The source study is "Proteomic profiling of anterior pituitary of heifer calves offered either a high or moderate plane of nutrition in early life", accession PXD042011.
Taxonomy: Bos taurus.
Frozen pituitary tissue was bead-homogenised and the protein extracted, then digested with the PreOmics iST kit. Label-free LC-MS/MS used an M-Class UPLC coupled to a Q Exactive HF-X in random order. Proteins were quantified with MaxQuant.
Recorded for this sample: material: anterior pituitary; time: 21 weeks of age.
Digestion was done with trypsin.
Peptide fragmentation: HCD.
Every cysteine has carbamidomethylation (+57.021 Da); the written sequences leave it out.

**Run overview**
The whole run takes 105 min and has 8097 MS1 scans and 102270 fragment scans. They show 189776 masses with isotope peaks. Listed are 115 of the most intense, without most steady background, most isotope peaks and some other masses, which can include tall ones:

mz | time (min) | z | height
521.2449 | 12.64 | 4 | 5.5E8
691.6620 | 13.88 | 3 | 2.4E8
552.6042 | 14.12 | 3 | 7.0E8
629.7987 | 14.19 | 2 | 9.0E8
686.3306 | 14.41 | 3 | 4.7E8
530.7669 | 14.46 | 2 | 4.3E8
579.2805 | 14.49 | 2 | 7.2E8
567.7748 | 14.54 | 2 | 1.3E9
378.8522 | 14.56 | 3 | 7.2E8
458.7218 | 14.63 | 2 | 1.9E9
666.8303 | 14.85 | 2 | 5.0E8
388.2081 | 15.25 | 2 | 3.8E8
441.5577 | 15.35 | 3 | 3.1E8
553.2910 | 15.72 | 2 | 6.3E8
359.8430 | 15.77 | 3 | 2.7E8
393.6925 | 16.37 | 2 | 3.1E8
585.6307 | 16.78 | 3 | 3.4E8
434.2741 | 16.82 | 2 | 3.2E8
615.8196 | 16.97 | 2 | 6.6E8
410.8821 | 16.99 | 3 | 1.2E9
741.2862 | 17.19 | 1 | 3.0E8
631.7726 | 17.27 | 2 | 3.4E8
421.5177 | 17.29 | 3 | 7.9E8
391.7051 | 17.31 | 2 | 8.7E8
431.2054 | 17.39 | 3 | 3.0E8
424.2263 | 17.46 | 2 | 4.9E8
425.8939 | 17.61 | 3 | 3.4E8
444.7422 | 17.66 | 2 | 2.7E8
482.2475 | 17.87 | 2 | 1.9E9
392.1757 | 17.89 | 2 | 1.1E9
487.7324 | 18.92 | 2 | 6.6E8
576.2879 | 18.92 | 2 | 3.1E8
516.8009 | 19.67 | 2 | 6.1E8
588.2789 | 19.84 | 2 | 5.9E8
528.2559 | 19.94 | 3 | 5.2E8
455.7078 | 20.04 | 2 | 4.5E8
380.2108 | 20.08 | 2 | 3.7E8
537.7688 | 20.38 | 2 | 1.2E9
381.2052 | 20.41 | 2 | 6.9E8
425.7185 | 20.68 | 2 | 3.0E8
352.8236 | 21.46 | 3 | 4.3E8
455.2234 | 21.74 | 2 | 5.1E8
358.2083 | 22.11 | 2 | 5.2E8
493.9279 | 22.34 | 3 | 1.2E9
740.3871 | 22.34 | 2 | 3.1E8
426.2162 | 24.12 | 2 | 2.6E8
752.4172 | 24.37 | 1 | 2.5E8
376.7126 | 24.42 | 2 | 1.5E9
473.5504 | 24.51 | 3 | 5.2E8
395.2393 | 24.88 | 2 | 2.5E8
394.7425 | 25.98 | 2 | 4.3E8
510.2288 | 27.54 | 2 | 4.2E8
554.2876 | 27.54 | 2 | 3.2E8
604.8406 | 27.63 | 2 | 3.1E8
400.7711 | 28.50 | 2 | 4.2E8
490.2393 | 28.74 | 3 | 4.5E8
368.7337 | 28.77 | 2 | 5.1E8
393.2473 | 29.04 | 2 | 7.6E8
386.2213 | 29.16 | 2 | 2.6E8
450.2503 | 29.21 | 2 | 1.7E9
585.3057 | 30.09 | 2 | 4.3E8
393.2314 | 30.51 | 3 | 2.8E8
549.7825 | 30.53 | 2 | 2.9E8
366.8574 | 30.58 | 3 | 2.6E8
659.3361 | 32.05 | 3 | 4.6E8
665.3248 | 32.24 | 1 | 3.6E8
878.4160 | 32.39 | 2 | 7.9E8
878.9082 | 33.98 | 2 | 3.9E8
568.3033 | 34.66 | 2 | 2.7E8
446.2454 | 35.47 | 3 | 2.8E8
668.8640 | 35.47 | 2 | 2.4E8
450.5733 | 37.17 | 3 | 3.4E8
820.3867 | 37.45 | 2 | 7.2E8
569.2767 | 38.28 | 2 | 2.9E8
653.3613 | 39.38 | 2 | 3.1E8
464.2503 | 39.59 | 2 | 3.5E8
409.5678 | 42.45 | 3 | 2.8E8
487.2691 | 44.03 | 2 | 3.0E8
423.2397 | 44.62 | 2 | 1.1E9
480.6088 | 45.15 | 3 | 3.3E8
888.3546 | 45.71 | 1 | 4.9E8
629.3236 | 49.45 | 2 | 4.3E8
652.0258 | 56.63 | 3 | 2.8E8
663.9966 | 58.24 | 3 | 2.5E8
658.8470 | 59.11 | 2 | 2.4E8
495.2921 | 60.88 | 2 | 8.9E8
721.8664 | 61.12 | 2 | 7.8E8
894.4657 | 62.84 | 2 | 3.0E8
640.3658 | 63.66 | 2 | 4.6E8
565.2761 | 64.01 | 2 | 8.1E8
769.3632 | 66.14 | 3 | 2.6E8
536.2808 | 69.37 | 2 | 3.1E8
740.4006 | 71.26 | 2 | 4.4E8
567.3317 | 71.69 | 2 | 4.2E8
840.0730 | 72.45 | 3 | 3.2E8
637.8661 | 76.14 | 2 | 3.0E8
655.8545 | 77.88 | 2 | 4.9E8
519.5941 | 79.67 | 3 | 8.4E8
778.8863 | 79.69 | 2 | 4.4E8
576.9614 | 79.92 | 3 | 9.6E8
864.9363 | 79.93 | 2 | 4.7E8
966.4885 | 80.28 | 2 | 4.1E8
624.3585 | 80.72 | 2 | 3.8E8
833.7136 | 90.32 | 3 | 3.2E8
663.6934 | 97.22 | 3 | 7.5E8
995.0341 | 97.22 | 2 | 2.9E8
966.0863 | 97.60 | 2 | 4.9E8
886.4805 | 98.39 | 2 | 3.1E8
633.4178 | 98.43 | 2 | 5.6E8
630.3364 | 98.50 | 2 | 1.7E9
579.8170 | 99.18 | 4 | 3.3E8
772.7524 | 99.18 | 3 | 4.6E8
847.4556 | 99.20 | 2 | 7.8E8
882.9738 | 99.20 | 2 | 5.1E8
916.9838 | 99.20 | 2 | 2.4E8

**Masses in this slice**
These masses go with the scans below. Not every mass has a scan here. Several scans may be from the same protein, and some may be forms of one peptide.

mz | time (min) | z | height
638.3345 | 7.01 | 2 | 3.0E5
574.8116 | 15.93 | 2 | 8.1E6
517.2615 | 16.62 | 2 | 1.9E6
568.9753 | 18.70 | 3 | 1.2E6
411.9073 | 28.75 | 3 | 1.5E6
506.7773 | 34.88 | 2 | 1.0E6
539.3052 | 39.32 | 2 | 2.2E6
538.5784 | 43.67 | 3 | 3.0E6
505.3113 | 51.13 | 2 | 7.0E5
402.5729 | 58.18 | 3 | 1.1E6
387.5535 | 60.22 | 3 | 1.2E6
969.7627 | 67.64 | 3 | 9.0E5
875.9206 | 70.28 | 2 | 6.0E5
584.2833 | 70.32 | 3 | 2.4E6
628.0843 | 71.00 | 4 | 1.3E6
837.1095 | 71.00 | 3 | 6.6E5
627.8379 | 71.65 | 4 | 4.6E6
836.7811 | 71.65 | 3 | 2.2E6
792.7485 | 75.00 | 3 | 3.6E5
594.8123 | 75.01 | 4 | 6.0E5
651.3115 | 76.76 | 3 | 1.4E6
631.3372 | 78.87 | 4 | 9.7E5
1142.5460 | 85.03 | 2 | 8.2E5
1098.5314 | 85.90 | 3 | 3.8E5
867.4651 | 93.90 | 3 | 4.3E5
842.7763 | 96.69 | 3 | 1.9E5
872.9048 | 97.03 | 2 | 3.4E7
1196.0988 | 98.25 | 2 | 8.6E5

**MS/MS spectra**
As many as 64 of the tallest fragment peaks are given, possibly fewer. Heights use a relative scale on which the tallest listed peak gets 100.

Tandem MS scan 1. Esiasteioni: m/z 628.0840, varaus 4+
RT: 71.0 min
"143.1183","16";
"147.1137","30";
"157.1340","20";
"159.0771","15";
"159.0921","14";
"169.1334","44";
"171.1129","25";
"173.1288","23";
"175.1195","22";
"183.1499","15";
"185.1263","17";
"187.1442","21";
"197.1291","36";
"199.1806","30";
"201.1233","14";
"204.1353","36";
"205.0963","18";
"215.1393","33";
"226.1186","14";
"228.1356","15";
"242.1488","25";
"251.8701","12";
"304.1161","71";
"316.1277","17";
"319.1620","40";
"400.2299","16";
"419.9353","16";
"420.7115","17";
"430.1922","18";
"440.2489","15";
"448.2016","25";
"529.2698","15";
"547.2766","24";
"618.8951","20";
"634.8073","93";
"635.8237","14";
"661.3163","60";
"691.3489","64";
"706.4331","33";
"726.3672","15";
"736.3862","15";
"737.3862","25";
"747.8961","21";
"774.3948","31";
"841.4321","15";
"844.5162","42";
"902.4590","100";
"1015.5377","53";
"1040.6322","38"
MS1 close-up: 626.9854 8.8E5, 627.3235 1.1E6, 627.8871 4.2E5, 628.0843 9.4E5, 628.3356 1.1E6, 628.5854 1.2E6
Assigned peaks: 902.46 y9 | 634.81 b11²⁺ | 691.35 b12²⁺ | 661.32 y6 | 1015.54 y10 | 319.16 y3 | 204.14 y2 | 774.39 y7 | 147.11 y1 | 448.20 y4 | 171.11 int(IG) | 242.15 int(IGA) | 547.28 y5 | 173.13 int(IS-CO) | 747.90 b13²⁺ | 430.19 y4-H2O | 420.71 b7²⁺ | 316.13 int(SNN) | 143.12 int(IG-CO) | 529.27 y5-H2O | 726.37 b6 | 228.14 int(NI) | 201.12 int(IS)
Best match: FRGHLDNISNNLLIGAINVEN(+0.98)GK (0.99)
From: Aconitate hydratase, mitochondrial (ACO2, P20004)

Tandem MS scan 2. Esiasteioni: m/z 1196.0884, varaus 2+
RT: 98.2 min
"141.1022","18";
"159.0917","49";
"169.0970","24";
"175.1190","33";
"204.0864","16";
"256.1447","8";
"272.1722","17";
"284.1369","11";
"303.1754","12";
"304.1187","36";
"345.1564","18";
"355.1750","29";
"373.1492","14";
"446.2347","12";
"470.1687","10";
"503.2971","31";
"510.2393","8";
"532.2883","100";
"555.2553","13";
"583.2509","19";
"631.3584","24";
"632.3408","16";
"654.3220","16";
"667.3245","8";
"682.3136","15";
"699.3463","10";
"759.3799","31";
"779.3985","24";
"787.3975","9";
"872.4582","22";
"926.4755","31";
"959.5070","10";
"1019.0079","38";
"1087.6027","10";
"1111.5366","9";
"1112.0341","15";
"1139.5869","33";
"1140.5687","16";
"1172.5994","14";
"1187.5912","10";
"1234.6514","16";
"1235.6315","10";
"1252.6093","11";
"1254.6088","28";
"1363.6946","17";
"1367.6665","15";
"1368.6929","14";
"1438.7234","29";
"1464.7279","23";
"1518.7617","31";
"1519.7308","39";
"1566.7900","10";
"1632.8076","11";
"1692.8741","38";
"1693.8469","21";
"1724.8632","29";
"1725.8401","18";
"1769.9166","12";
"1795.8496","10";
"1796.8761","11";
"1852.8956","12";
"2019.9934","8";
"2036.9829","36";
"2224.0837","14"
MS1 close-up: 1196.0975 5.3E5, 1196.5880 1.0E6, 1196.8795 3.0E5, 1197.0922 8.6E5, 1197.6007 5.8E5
Assigned peaks: 159.09 imm. W | 1019.01 y19²⁺ | 2036.98 y19 | 175.12 y1 | 1139.59 y9 | 503.30 y4 | 926.48 y7 | 355.18 b3 | 1724.86 y15 | 1438.72 y12 | 1254.61 y10 | 779.40 y6 | 169.10 b2 | 141.10 a2 | 632.34 y5 | 1112.03 y20²⁺ | 1852.90 y17 | 303.18 y2 | 284.14 int(PW) | 1252.61 b13 | 1187.59 parent-NH3²⁺ | 1566.79 y13 | 667.32 b7 | 256.14 int(PW-CO) | 2019.99 y19-NH3
Best match: APWPSGAGTQALDNVFFESLQR (0.99)
From: Protein PML (PML, A0A3Q1M8R6)

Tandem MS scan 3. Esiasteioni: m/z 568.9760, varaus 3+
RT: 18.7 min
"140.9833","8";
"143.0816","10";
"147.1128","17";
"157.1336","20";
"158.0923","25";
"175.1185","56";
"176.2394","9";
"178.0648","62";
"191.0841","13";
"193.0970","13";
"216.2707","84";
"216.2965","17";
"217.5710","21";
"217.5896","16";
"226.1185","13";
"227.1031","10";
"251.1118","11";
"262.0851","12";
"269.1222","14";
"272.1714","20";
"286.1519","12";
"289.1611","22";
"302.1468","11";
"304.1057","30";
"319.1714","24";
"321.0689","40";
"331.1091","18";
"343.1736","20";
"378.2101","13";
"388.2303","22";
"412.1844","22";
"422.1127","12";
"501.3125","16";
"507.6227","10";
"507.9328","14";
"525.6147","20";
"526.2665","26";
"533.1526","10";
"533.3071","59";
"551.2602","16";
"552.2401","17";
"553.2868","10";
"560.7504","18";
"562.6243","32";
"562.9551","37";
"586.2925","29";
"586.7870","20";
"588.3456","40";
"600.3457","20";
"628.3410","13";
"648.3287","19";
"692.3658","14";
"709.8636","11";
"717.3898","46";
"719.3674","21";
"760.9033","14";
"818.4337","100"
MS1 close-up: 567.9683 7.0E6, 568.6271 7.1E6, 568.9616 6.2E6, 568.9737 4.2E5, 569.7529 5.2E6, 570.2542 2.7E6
Assigned peaks: 175.12 y1 | 158.09 y1-NH3 | 600.35 y5 | 157.13 a2 | 692.37 y11²⁺ | 760.90 y12²⁺ | 628.34 y10²⁺ | 553.29 b9²⁺
Best match: ALHQLRQEEPQSLR (0.90)
From: Protein PML (PML, A0A3Q1M8R6)
Probable co-eluting peptide: CCTESLVNR (2+, m/z 569.75): 289.16 y2 | 321.07 b2 | 388.23 y3 | 422.11 b3 | 501.31 y4 | 588.35 y5 | 717.39 y6 | 818.43 y7

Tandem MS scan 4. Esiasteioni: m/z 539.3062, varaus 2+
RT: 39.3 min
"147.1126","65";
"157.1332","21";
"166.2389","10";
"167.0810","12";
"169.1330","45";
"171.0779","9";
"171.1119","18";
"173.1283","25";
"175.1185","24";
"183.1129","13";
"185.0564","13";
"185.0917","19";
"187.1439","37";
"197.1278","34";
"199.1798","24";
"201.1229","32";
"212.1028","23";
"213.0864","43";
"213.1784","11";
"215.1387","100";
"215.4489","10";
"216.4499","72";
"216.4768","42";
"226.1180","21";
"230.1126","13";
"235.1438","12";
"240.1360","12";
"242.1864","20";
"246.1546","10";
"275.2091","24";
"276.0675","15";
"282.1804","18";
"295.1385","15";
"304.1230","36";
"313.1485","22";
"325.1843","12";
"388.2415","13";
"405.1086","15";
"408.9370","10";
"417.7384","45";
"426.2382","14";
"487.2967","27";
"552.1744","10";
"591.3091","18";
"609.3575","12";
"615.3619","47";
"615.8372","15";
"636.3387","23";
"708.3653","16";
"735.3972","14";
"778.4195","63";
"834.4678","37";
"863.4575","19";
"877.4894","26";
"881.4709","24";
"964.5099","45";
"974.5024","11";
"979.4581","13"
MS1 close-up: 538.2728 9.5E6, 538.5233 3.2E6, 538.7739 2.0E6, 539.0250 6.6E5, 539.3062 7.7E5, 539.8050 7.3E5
Assigned peaks: 778.42 y6 | 615.36 y5 | 964.51 y8 | 201.12 b2 | 487.30 y4 | 877.49 y7 | 173.13 a2 | 175.12 y1 | 591.31 b5 | 282.18 b3-H2O | 183.11 b2-H2O | 246.15 y2
Best match: LSVYQQIAR (0.99)
From: Protein PML (PML, A0A3Q1M8R6)

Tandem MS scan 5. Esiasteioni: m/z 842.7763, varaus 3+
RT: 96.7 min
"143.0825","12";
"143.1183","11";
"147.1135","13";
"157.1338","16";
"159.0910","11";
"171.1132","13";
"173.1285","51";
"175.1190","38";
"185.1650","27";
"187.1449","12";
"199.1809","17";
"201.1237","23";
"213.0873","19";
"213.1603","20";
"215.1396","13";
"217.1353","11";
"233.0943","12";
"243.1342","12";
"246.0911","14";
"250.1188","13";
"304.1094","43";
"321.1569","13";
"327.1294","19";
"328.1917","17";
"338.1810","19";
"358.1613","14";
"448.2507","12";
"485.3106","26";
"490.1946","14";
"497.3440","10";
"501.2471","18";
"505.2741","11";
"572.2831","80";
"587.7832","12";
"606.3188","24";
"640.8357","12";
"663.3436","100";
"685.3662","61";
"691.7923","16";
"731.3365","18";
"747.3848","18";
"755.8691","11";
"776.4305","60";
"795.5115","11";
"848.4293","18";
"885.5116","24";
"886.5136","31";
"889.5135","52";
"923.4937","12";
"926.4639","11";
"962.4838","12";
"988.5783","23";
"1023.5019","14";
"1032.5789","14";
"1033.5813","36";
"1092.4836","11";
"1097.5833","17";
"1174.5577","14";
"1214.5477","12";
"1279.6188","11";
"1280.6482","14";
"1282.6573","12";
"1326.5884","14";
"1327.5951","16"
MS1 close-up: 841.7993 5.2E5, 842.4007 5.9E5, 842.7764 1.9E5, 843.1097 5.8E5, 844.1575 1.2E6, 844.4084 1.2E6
Assigned peaks: 663.34 y7 | 776.43 y8 | 889.51 y9 | 175.12 y1 | 606.32 y6 | 988.58 y10 | 923.49 b19-H2O²⁺ | 143.08 b2 | 448.25 y4 | 505.27 y5
Best match: AADPTFAMGHAIANGLVLIGTGSSVR (0.90)
From: Tetratricopeptide repeat protein 38 (TTC38, A0A3Q1MH81)

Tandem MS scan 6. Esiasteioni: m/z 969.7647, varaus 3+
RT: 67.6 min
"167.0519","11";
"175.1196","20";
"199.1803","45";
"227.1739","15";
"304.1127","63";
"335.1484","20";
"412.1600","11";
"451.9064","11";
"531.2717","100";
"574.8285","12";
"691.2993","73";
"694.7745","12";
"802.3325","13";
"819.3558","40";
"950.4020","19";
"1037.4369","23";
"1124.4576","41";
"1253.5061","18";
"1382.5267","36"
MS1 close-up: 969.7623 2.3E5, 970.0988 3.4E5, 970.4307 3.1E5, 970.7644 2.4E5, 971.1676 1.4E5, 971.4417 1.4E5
Assigned peaks: 531.27 y4 | 691.30 y5 | 304.11 int(ESS) | 199.18 a2 | 1124.46 y9 | 819.36 y6 | 1382.53 y11 | 1037.44 y8 | 175.12 y1 | 335.15 y2 | 950.40 y7 | 1253.51 y10 | 227.17 b2 | 802.33 y6-NH3
Best match: LLPCLHTLCSGCLEESSMQCPVCR (0.90)
From: Protein PML (PML, A0A3Q1M8R6)

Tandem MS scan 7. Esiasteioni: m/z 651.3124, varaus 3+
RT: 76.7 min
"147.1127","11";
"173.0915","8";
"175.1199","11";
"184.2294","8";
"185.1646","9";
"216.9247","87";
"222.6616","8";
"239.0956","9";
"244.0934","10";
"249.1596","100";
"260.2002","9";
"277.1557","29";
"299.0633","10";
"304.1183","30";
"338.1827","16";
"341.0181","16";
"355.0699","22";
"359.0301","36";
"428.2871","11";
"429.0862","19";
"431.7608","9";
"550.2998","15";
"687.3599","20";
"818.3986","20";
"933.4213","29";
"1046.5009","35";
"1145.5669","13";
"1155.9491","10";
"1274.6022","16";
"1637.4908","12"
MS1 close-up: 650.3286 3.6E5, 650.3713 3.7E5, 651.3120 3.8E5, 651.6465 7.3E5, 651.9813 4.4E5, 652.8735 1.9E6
Assigned peaks: 249.16 a2 | 1046.50 y8 | 933.42 y7 | 277.16 b2 | 687.36 y5 | 818.40 y6 | 1274.60 y10 | 550.30 y4 | 1145.57 y9 | 175.12 y1 | 244.09 int(DQ)
Best match: LYASDQEVLDMHDFLR (0.99)
From: Protein PML (PML, A0A3Q1M8R6)

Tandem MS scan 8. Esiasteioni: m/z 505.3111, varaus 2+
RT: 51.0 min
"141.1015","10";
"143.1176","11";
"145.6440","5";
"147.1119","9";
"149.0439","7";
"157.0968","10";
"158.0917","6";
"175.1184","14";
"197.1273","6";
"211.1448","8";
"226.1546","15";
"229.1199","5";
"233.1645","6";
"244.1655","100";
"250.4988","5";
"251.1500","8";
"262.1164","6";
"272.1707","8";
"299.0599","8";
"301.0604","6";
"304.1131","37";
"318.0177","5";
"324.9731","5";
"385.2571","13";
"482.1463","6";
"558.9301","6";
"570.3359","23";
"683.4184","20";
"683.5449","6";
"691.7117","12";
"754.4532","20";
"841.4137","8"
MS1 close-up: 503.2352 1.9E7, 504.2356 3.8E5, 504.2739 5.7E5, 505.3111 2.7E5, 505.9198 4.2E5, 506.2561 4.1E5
Assigned peaks: 570.34 y5 | 754.45 y7 | 683.42 y6 | 175.12 y1 | 385.26 y3 | 157.10 b2 | 272.17 y2 | 158.09 y1-NH3
Best match: VGVALGQLPR (0.99)
From: B-box and SPRY domain containing (BSPRY, F1MKU3)

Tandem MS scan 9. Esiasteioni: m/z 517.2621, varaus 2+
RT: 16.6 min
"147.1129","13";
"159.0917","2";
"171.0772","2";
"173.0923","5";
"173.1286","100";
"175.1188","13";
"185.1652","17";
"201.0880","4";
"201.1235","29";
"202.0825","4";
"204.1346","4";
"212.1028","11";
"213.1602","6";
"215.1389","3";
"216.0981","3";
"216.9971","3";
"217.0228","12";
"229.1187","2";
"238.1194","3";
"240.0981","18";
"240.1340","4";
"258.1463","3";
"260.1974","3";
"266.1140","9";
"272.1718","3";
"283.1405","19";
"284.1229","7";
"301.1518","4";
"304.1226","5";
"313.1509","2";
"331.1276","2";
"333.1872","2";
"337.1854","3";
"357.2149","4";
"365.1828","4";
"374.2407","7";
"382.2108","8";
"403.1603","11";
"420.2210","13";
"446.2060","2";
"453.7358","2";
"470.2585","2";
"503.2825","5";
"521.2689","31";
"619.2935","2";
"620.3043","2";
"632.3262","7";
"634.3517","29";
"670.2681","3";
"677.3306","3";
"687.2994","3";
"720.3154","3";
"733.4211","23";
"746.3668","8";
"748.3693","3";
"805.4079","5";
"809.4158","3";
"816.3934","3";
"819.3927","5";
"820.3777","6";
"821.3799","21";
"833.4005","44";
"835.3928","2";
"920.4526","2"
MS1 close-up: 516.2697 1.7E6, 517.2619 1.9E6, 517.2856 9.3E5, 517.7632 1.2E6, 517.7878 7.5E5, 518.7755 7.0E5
Assigned peaks: 173.13 a2 | 833.40 y7 | 201.12 b2 | 147.11 y1 | 746.37 y6 | 632.33 y5 | 374.24 y3 | 503.28 y4 | 357.21 y3-NH3 | 260.20 y2 | 331.13 int(SNE)
Best match: SLSNEENLK (0.99)
From: 6-pyruvoyl tetrahydrobiopterin synthase (A0A3Q1MA59)

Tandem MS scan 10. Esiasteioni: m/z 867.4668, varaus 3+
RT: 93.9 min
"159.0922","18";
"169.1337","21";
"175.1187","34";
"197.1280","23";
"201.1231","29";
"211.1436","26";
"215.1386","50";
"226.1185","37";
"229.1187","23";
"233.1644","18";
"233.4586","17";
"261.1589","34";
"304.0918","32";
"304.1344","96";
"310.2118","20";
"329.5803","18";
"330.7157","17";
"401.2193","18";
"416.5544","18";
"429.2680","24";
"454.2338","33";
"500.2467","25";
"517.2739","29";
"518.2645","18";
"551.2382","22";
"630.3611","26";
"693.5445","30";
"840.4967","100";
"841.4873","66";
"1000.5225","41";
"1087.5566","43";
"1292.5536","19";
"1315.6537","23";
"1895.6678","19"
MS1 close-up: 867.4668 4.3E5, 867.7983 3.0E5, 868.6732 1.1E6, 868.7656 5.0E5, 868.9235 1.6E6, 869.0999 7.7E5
Assigned peaks: 840.50 y7 | 841.49 b8-H2O | 215.14 b2 | 1087.56 y9 | 1000.52 y8 | 226.12 int(PQ) | 261.16 y2 | 517.27 y4 | 201.12 int(LS) | 211.14 int(PL) | 630.36 y5 | 500.25 y4-NH3 | 429.27 b4 | 229.12 int(LD) | 197.13 b2-H2O | 1315.65 y11 | 310.21 b3-H2O | 518.26 int(PVYAS)
Best match: LTLTPVYASPQLDLSCPLLQQNK at M+1 (0.90)
From: Nucleoporin 210 (NUP210, F1MPW7)

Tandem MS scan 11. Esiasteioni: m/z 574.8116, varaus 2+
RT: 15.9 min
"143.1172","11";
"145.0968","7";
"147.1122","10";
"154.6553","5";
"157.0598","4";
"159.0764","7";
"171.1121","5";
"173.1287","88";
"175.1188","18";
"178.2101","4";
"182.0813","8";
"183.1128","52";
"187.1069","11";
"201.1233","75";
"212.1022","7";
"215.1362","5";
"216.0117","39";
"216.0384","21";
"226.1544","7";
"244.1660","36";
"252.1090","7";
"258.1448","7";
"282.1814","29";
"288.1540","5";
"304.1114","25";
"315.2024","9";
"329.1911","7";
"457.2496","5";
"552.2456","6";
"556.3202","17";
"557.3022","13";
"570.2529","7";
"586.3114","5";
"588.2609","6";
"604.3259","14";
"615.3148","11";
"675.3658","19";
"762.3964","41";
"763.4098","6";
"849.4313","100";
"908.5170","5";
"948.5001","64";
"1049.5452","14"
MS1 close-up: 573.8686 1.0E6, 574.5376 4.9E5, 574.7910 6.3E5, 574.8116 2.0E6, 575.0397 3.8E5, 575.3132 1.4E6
Assigned peaks: 173.13 a2 | 201.12 b2 | 948.50 y9 | 183.11 b2-H2O | 244.17 y2 | 304.11 int(SSE) | 1049.55 y10 | 187.11 int(SV) | 147.11 y1 | 315.20 int(KSV) | 226.15 y2-H2O | 258.14 int(EK) | 288.15 b3
Best match: VTSSEKSVSPK (0.95)
From: Intersectin 2 (ITSN2, A0A3Q1M100)

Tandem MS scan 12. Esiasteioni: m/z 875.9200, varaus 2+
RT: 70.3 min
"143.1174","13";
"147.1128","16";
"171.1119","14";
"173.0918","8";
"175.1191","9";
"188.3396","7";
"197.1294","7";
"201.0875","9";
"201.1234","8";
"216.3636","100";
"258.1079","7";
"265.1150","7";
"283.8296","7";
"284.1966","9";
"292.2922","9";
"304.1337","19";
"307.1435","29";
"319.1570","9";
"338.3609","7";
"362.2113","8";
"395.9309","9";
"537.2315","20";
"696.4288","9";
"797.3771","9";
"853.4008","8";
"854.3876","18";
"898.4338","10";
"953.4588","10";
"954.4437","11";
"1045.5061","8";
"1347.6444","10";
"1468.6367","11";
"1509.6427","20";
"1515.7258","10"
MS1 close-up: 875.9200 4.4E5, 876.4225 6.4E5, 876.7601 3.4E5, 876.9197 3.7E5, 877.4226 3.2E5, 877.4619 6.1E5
Assigned peaks: 307.14 y2 | 537.23 y4 | 1509.64 y12 | 147.11 y1 | 954.44 b8 | 898.43 y7 | 797.38 y6 | 853.40 b7 | 1045.51 y8
Best match: KIGDEYFTFITECK (0.99)
From: T-complex protein 1 subunit gamma (CCT3, Q3T0K2)

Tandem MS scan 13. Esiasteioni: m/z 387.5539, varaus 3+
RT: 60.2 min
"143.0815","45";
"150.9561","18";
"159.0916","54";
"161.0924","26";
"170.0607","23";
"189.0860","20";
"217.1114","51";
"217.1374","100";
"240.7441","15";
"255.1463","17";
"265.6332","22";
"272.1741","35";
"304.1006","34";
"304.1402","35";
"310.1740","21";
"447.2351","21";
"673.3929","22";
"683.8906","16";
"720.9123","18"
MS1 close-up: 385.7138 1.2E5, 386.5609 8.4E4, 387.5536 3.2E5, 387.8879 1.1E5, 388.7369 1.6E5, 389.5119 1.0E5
Assigned peaks: 159.09 imm. W | 161.09 a2 | 673.39 y5 | 447.24 y3 | 310.17 y2 | 189.09 b2
Best match: STWLILHYK (0.99)
From: Cytochrome b5 (CYB5A, P00171)

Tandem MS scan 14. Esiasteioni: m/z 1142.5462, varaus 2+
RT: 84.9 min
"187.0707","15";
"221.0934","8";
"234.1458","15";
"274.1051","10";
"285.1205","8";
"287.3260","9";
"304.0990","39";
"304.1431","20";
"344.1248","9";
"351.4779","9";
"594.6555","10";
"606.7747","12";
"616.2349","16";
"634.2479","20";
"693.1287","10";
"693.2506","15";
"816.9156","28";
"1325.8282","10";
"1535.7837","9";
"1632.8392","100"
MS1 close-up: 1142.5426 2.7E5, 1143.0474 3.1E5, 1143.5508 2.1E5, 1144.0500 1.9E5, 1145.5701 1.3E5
Assigned peaks: 1632.84 y14 | 816.92 y14²⁺ | 634.25 b7-H2O | 187.07 int(GE) | 234.15 y2 | 274.11 int(GES) | 1535.78 y13 | 221.09 b2
Best match: GYGESSAPPEIEEYSLEVLSK (0.60)
From: Epoxide hydrolase 2 (EPHX2, A0ABI0NXD2), if the peptide is right

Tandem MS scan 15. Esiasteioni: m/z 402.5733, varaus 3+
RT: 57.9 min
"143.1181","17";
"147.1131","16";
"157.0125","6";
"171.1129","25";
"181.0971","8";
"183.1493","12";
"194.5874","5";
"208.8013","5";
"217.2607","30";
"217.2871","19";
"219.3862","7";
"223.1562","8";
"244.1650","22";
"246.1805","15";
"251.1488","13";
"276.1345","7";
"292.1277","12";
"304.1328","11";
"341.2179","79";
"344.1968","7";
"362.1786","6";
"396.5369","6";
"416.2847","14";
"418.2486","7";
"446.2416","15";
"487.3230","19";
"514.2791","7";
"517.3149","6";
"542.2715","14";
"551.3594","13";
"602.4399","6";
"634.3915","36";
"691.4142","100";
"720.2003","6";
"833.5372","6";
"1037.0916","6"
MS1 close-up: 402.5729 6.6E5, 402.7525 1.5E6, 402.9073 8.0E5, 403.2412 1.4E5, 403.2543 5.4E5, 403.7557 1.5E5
Assigned peaks: 341.22 y3 | 171.11 y3²⁺ | 244.17 y2 | 147.11 y1 | 542.27 b4 | 551.36 y5 | 292.13 b2 | 514.28 a4
Best match: YQIHIPLPPK (0.99)
From: 26S proteasome regulatory subunit 7 (PSMC2, Q5E9F9)
Probable co-eluting peptide: LGFAGLVK (2+, m/z 402.75): 246.18 y2 | 416.28 y4 | 446.24 b5 | 487.32 y5 | 634.39 y6 | 691.41 y7

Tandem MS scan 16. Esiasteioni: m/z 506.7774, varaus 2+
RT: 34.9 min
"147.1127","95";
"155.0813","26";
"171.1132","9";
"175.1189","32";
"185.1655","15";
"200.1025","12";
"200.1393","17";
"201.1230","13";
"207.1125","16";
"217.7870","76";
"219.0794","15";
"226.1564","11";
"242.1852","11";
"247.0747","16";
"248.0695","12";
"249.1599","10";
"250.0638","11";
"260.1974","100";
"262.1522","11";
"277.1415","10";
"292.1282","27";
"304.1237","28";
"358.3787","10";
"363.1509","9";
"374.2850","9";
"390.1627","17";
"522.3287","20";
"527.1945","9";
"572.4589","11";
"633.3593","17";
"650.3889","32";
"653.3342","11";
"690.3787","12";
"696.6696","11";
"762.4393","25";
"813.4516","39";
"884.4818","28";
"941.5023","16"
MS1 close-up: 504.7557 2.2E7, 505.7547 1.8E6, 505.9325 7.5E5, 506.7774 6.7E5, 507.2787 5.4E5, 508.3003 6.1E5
Assigned peaks: 260.20 y2 | 147.11 y1 | 813.45 y6 | 650.39 y5 | 884.48 y7 | 292.13 int(YQ) | 522.33 y4 | 633.36 y5-NH3 | 941.50 y8 | 200.10 b3 | 242.19 y2-H2O
Best match: AGAYQYVIK (0.99)
From: Nucleoporin 210 (NUP210, F1MPW7)

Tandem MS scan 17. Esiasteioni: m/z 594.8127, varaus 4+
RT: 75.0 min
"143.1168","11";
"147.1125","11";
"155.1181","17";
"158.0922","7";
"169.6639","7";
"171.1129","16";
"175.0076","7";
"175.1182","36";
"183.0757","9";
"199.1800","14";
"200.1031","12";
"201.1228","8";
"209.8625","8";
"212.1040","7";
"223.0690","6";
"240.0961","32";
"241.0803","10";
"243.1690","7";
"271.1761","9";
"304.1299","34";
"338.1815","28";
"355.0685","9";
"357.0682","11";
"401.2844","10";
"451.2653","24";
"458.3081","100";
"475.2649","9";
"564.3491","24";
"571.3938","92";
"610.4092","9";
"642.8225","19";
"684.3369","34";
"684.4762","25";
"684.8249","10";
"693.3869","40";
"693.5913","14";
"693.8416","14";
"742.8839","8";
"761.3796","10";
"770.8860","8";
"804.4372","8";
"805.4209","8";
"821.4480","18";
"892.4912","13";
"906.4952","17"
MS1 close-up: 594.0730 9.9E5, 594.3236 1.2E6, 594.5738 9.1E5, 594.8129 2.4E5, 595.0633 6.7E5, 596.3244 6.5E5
Assigned peaks: 693.39 y5 | 175.12 y1 | 684.34 b12-H2O²⁺ | 338.18 y2 | 451.27 y3 | 564.35 y4 | 642.82 b11²⁺ | 821.45 y6 | 892.49 y7 | 684.82 b12-NH3²⁺ | 610.41 b5 | 475.26 b8²⁺ | 742.88 b13²⁺ | 804.44 y6-NH3 | 158.09 y1-NH3
Best match: RINLLSHDYGDTVAQELLYR (0.99)
From: Mesoderm-specific transcript homolog protein (MEST, Q2HJM9)

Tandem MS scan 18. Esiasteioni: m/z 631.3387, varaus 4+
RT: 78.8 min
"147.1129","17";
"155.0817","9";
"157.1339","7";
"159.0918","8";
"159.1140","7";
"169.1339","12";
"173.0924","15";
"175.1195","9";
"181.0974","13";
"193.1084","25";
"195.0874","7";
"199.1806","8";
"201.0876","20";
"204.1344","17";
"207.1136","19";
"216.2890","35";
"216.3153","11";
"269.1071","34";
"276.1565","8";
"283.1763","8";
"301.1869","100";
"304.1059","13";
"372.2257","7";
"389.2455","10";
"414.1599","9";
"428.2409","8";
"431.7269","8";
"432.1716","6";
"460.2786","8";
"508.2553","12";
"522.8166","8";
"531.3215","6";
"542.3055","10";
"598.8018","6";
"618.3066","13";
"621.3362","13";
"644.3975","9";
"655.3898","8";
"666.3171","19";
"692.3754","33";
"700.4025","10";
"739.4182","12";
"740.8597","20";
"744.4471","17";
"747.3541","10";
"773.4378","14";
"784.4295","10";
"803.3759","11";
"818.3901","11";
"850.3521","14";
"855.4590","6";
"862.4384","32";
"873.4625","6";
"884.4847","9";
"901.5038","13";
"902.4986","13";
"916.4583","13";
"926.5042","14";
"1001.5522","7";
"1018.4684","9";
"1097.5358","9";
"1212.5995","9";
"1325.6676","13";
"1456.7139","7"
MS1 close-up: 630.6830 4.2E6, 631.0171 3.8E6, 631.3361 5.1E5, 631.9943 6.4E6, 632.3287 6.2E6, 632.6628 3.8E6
Assigned peaks: 926.50 b9 | 739.42 y7 | 389.25 y3 | 784.43 b7 | 542.31 b5 | 175.12 y1 | 1097.54 y10 | 655.39 b6 | 428.24 b8²⁺ | 372.23 y3-NH3 | 598.80 y11²⁺ | 855.46 b8
Best match: RGQTVIEAALTSVVDQDGGVHTLR (0.90)
From: Nucleoporin 210 (NUP210, F1MPW7)
Probable co-eluting peptide: GHVDVLAPTVQELAALEK (3+, m/z 630.68): 147.11 y1 | 195.09 b2 | 276.16 y2 | 460.28 y4 | 621.34 b6 | 644.40 y6 | 692.38 b7 | 773.44 y7 | 901.50 y8

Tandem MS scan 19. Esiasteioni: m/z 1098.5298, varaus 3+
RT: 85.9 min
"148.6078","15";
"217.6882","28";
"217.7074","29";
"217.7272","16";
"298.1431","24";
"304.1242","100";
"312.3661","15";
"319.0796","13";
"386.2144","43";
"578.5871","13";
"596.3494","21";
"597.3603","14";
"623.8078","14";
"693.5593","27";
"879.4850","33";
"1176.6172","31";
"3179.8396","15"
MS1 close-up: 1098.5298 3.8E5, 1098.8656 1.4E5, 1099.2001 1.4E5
Assigned peaks: 386.21 y4 | 879.49 y8 | 1176.62 y11 | 596.35 y6
Best match: FAEDTLLLPREDGESEEGQPEAPWPLPGGR at M+1 (0.60)
From: Protein scribble homolog (SCRIB, A0A3Q1LUY1), if the peptide is right

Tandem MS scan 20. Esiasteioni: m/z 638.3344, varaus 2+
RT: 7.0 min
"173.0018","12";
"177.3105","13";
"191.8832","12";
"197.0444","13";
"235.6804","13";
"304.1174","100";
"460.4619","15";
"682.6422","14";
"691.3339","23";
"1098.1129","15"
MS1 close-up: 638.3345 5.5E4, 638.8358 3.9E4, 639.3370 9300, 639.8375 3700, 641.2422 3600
Assigned peaks: 691.33 y6
Best match: TIQELLCSPSK (0.60)
From: HAUS augmin like complex subunit 7 (HAUS7, A0AAA9SKB6), if the peptide is right

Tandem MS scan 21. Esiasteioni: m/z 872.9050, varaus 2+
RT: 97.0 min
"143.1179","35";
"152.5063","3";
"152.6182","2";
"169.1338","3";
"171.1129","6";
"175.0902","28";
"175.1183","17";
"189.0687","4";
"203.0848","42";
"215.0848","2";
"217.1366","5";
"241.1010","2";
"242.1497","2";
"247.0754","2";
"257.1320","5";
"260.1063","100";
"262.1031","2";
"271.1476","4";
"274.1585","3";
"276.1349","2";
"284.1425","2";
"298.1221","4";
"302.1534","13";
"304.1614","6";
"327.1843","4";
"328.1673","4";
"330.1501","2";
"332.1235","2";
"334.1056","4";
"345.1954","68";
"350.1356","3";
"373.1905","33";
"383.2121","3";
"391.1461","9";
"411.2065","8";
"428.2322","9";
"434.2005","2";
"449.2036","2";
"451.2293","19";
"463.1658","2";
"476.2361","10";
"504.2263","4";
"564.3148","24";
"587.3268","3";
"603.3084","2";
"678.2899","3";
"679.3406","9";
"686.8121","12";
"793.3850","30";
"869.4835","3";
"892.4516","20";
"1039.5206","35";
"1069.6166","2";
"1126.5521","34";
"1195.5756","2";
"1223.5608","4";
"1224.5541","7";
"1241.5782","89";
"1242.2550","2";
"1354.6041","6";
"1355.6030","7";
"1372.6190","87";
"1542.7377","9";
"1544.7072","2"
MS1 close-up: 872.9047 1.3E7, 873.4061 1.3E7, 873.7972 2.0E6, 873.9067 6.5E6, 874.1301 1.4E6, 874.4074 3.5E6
Assigned peaks: -
Best match: no reliable match

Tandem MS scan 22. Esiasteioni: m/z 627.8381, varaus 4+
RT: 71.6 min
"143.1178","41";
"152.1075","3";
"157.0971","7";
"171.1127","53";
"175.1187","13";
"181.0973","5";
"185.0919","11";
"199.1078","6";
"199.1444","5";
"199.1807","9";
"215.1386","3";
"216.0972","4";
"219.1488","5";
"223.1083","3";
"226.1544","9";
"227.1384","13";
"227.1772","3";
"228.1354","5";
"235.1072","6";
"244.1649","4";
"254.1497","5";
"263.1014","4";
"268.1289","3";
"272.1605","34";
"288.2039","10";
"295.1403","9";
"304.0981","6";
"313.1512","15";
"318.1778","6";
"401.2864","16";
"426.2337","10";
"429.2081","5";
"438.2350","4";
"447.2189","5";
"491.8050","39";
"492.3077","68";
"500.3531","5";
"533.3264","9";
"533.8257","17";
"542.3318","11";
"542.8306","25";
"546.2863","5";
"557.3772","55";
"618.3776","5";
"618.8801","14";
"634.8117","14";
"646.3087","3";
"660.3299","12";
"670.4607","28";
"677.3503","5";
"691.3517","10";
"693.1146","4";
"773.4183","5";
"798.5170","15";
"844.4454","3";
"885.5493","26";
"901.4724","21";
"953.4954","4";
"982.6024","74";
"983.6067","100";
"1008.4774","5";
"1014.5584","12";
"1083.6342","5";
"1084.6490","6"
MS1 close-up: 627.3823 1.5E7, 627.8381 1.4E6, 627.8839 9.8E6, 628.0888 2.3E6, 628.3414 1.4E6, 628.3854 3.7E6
Relative to scan 1, the neutral mass is about 0.98 Da lighter. The peaks in common include that scan's b11²⁺ and b12²⁺. Moved by the same mass: that scan's y3 to 318.18, y4 to 447.22, y5 to 546.29, y6 to 660.33, y7 to 773.42.
Assigned peaks: 901.47 y9 | 634.81 b11²⁺ | 660.33 y6 | 1014.56 y10 | 691.35 b12²⁺ | 318.18 y3 | 773.42 y7 | 546.29 y5 | 429.21 y4-H2O | 447.22 y4 | 953.50 b8 | 844.45 y8
Best match: FRGHLDNISNNLLIGAINVENGK (0.90)
From: Aconitate hydratase, mitochondrial (ACO2, P20004)

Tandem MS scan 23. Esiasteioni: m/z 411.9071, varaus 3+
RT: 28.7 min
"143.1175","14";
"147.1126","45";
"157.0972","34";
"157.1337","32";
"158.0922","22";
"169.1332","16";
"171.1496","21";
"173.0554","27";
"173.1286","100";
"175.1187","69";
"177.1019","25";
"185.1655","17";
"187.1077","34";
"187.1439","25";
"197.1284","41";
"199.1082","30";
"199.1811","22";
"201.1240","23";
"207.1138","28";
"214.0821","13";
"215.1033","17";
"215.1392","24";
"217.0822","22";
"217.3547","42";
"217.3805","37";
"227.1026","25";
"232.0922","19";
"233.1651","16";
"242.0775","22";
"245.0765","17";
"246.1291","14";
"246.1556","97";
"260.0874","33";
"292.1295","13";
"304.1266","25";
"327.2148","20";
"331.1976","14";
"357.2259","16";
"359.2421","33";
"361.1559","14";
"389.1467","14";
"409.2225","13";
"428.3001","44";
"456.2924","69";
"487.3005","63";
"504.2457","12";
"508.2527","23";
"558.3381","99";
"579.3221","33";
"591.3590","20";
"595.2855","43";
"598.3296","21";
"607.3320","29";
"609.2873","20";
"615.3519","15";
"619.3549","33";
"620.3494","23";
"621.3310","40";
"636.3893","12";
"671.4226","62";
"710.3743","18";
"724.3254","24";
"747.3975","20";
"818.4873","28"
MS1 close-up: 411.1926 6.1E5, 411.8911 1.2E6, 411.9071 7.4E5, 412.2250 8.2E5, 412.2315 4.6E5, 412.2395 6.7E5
Compared with scan 4, this peptide measures about 156.10 Da heavier. Recurring here: scan 4's y1, y2, y4 and y5. Moved by the same mass: scan 4's b2 to 357.23 (b3 here).
Assigned peaks: 246.16 y2 | 175.12 y1 | 456.29 b4 | 487.30 y4 | 428.30 a4 | 619.35 b5 | 359.24 y3 | 158.09 y1-NH3 | 598.33 y5-NH3 | 591.36 a5 | 357.23 b3 | 615.35 y5
Best match: RLSVYQQIAR (0.99)
From: Protein PML (PML, A0A3Q1M8R6)
Probable co-eluting peptide: GVDGSFLARPSK (3+, m/z 411.89): 147.11 y1 | 157.10 b2 | 331.20 y3 | 558.34 y5 | 671.42 y6 | 818.49 y7

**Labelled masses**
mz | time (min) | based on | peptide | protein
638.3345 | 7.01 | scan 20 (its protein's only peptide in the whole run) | TIQELLCSPSK (uncertain) | HAUS7, if the peptide is right (rests on one peptide)
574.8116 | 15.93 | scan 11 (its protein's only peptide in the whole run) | VTSSEKSVSPK | ITSN2 (rests on one peptide)
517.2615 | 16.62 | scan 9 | SLSNEENLK | 6-pyruvoyl tetrahydrobiopterin synthase (A0A3Q1MA59)
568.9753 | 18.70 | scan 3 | ALHQLRQEEPQSLR | PML
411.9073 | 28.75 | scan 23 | RLSVYQQIAR | PML
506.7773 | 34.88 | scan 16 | AGAYQYVIK | NUP210
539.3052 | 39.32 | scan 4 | LSVYQQIAR | PML
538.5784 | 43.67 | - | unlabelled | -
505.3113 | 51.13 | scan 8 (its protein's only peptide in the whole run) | VGVALGQLPR | BSPRY (rests on one peptide)
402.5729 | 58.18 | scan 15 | YQIHIPLPPK | PSMC2
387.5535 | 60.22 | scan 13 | STWLILHYK | CYB5A
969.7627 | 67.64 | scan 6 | LLPCLHTLCSGCLEESSMQCPVCR | PML
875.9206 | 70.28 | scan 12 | KIGDEYFTFITECK | CCT3
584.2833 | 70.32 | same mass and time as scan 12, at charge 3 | KIGDEYFTFITECK | CCT3
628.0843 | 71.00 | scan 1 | FRGHLDNISNNLLIGAINVEN(+0.98)GK | ACO2
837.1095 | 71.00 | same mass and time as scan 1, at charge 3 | FRGHLDNISNNLLIGAINVEN(+0.98)GK | ACO2
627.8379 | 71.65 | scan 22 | FRGHLDNISNNLLIGAINVENGK | ACO2
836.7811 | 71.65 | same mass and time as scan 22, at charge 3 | FRGHLDNISNNLLIGAINVENGK | ACO2
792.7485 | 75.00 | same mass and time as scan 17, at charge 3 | RINLLSHDYGDTVAQELLYR | MEST
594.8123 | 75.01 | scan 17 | RINLLSHDYGDTVAQELLYR | MEST
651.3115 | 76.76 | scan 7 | LYASDQEVLDMHDFLR | PML
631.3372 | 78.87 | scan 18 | RGQTVIEAALTSVVDQDGGVHTLR | NUP210
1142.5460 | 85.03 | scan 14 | GYGESSAPPEIEEYSLEVLSK (uncertain) | EPHX2, if the peptide is right
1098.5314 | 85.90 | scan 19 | FAEDTLLLPREDGESEEGQPEAPWPLPGGR at M+1 (uncertain) | SCRIB, if the peptide is right
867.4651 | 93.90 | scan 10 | LTLTPVYASPQLDLSCPLLQQNK at M+1 | NUP210
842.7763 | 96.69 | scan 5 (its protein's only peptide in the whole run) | AADPTFAMGHAIANGLVLIGTGSSVR | TTC38 (rests on one peptide)
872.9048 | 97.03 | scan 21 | unlabelled | -
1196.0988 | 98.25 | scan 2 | APWPSGAGTQALDNVFFESLQR | PML

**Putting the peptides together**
- Scans 2, 3, 4, 6, 7 and 23: 6 peptides of Protein PML (PML, A0A3Q1M8R6). These scans cover residues 69-124, 338-353 and 355-368 of its 871 residues.
- Scans 10, 16 and 18: 3 peptides of Nucleoporin 210 (NUP210, F1MPW7). These scans cover residues 418-441, 471-479 and 754-776 of its 1889 residues.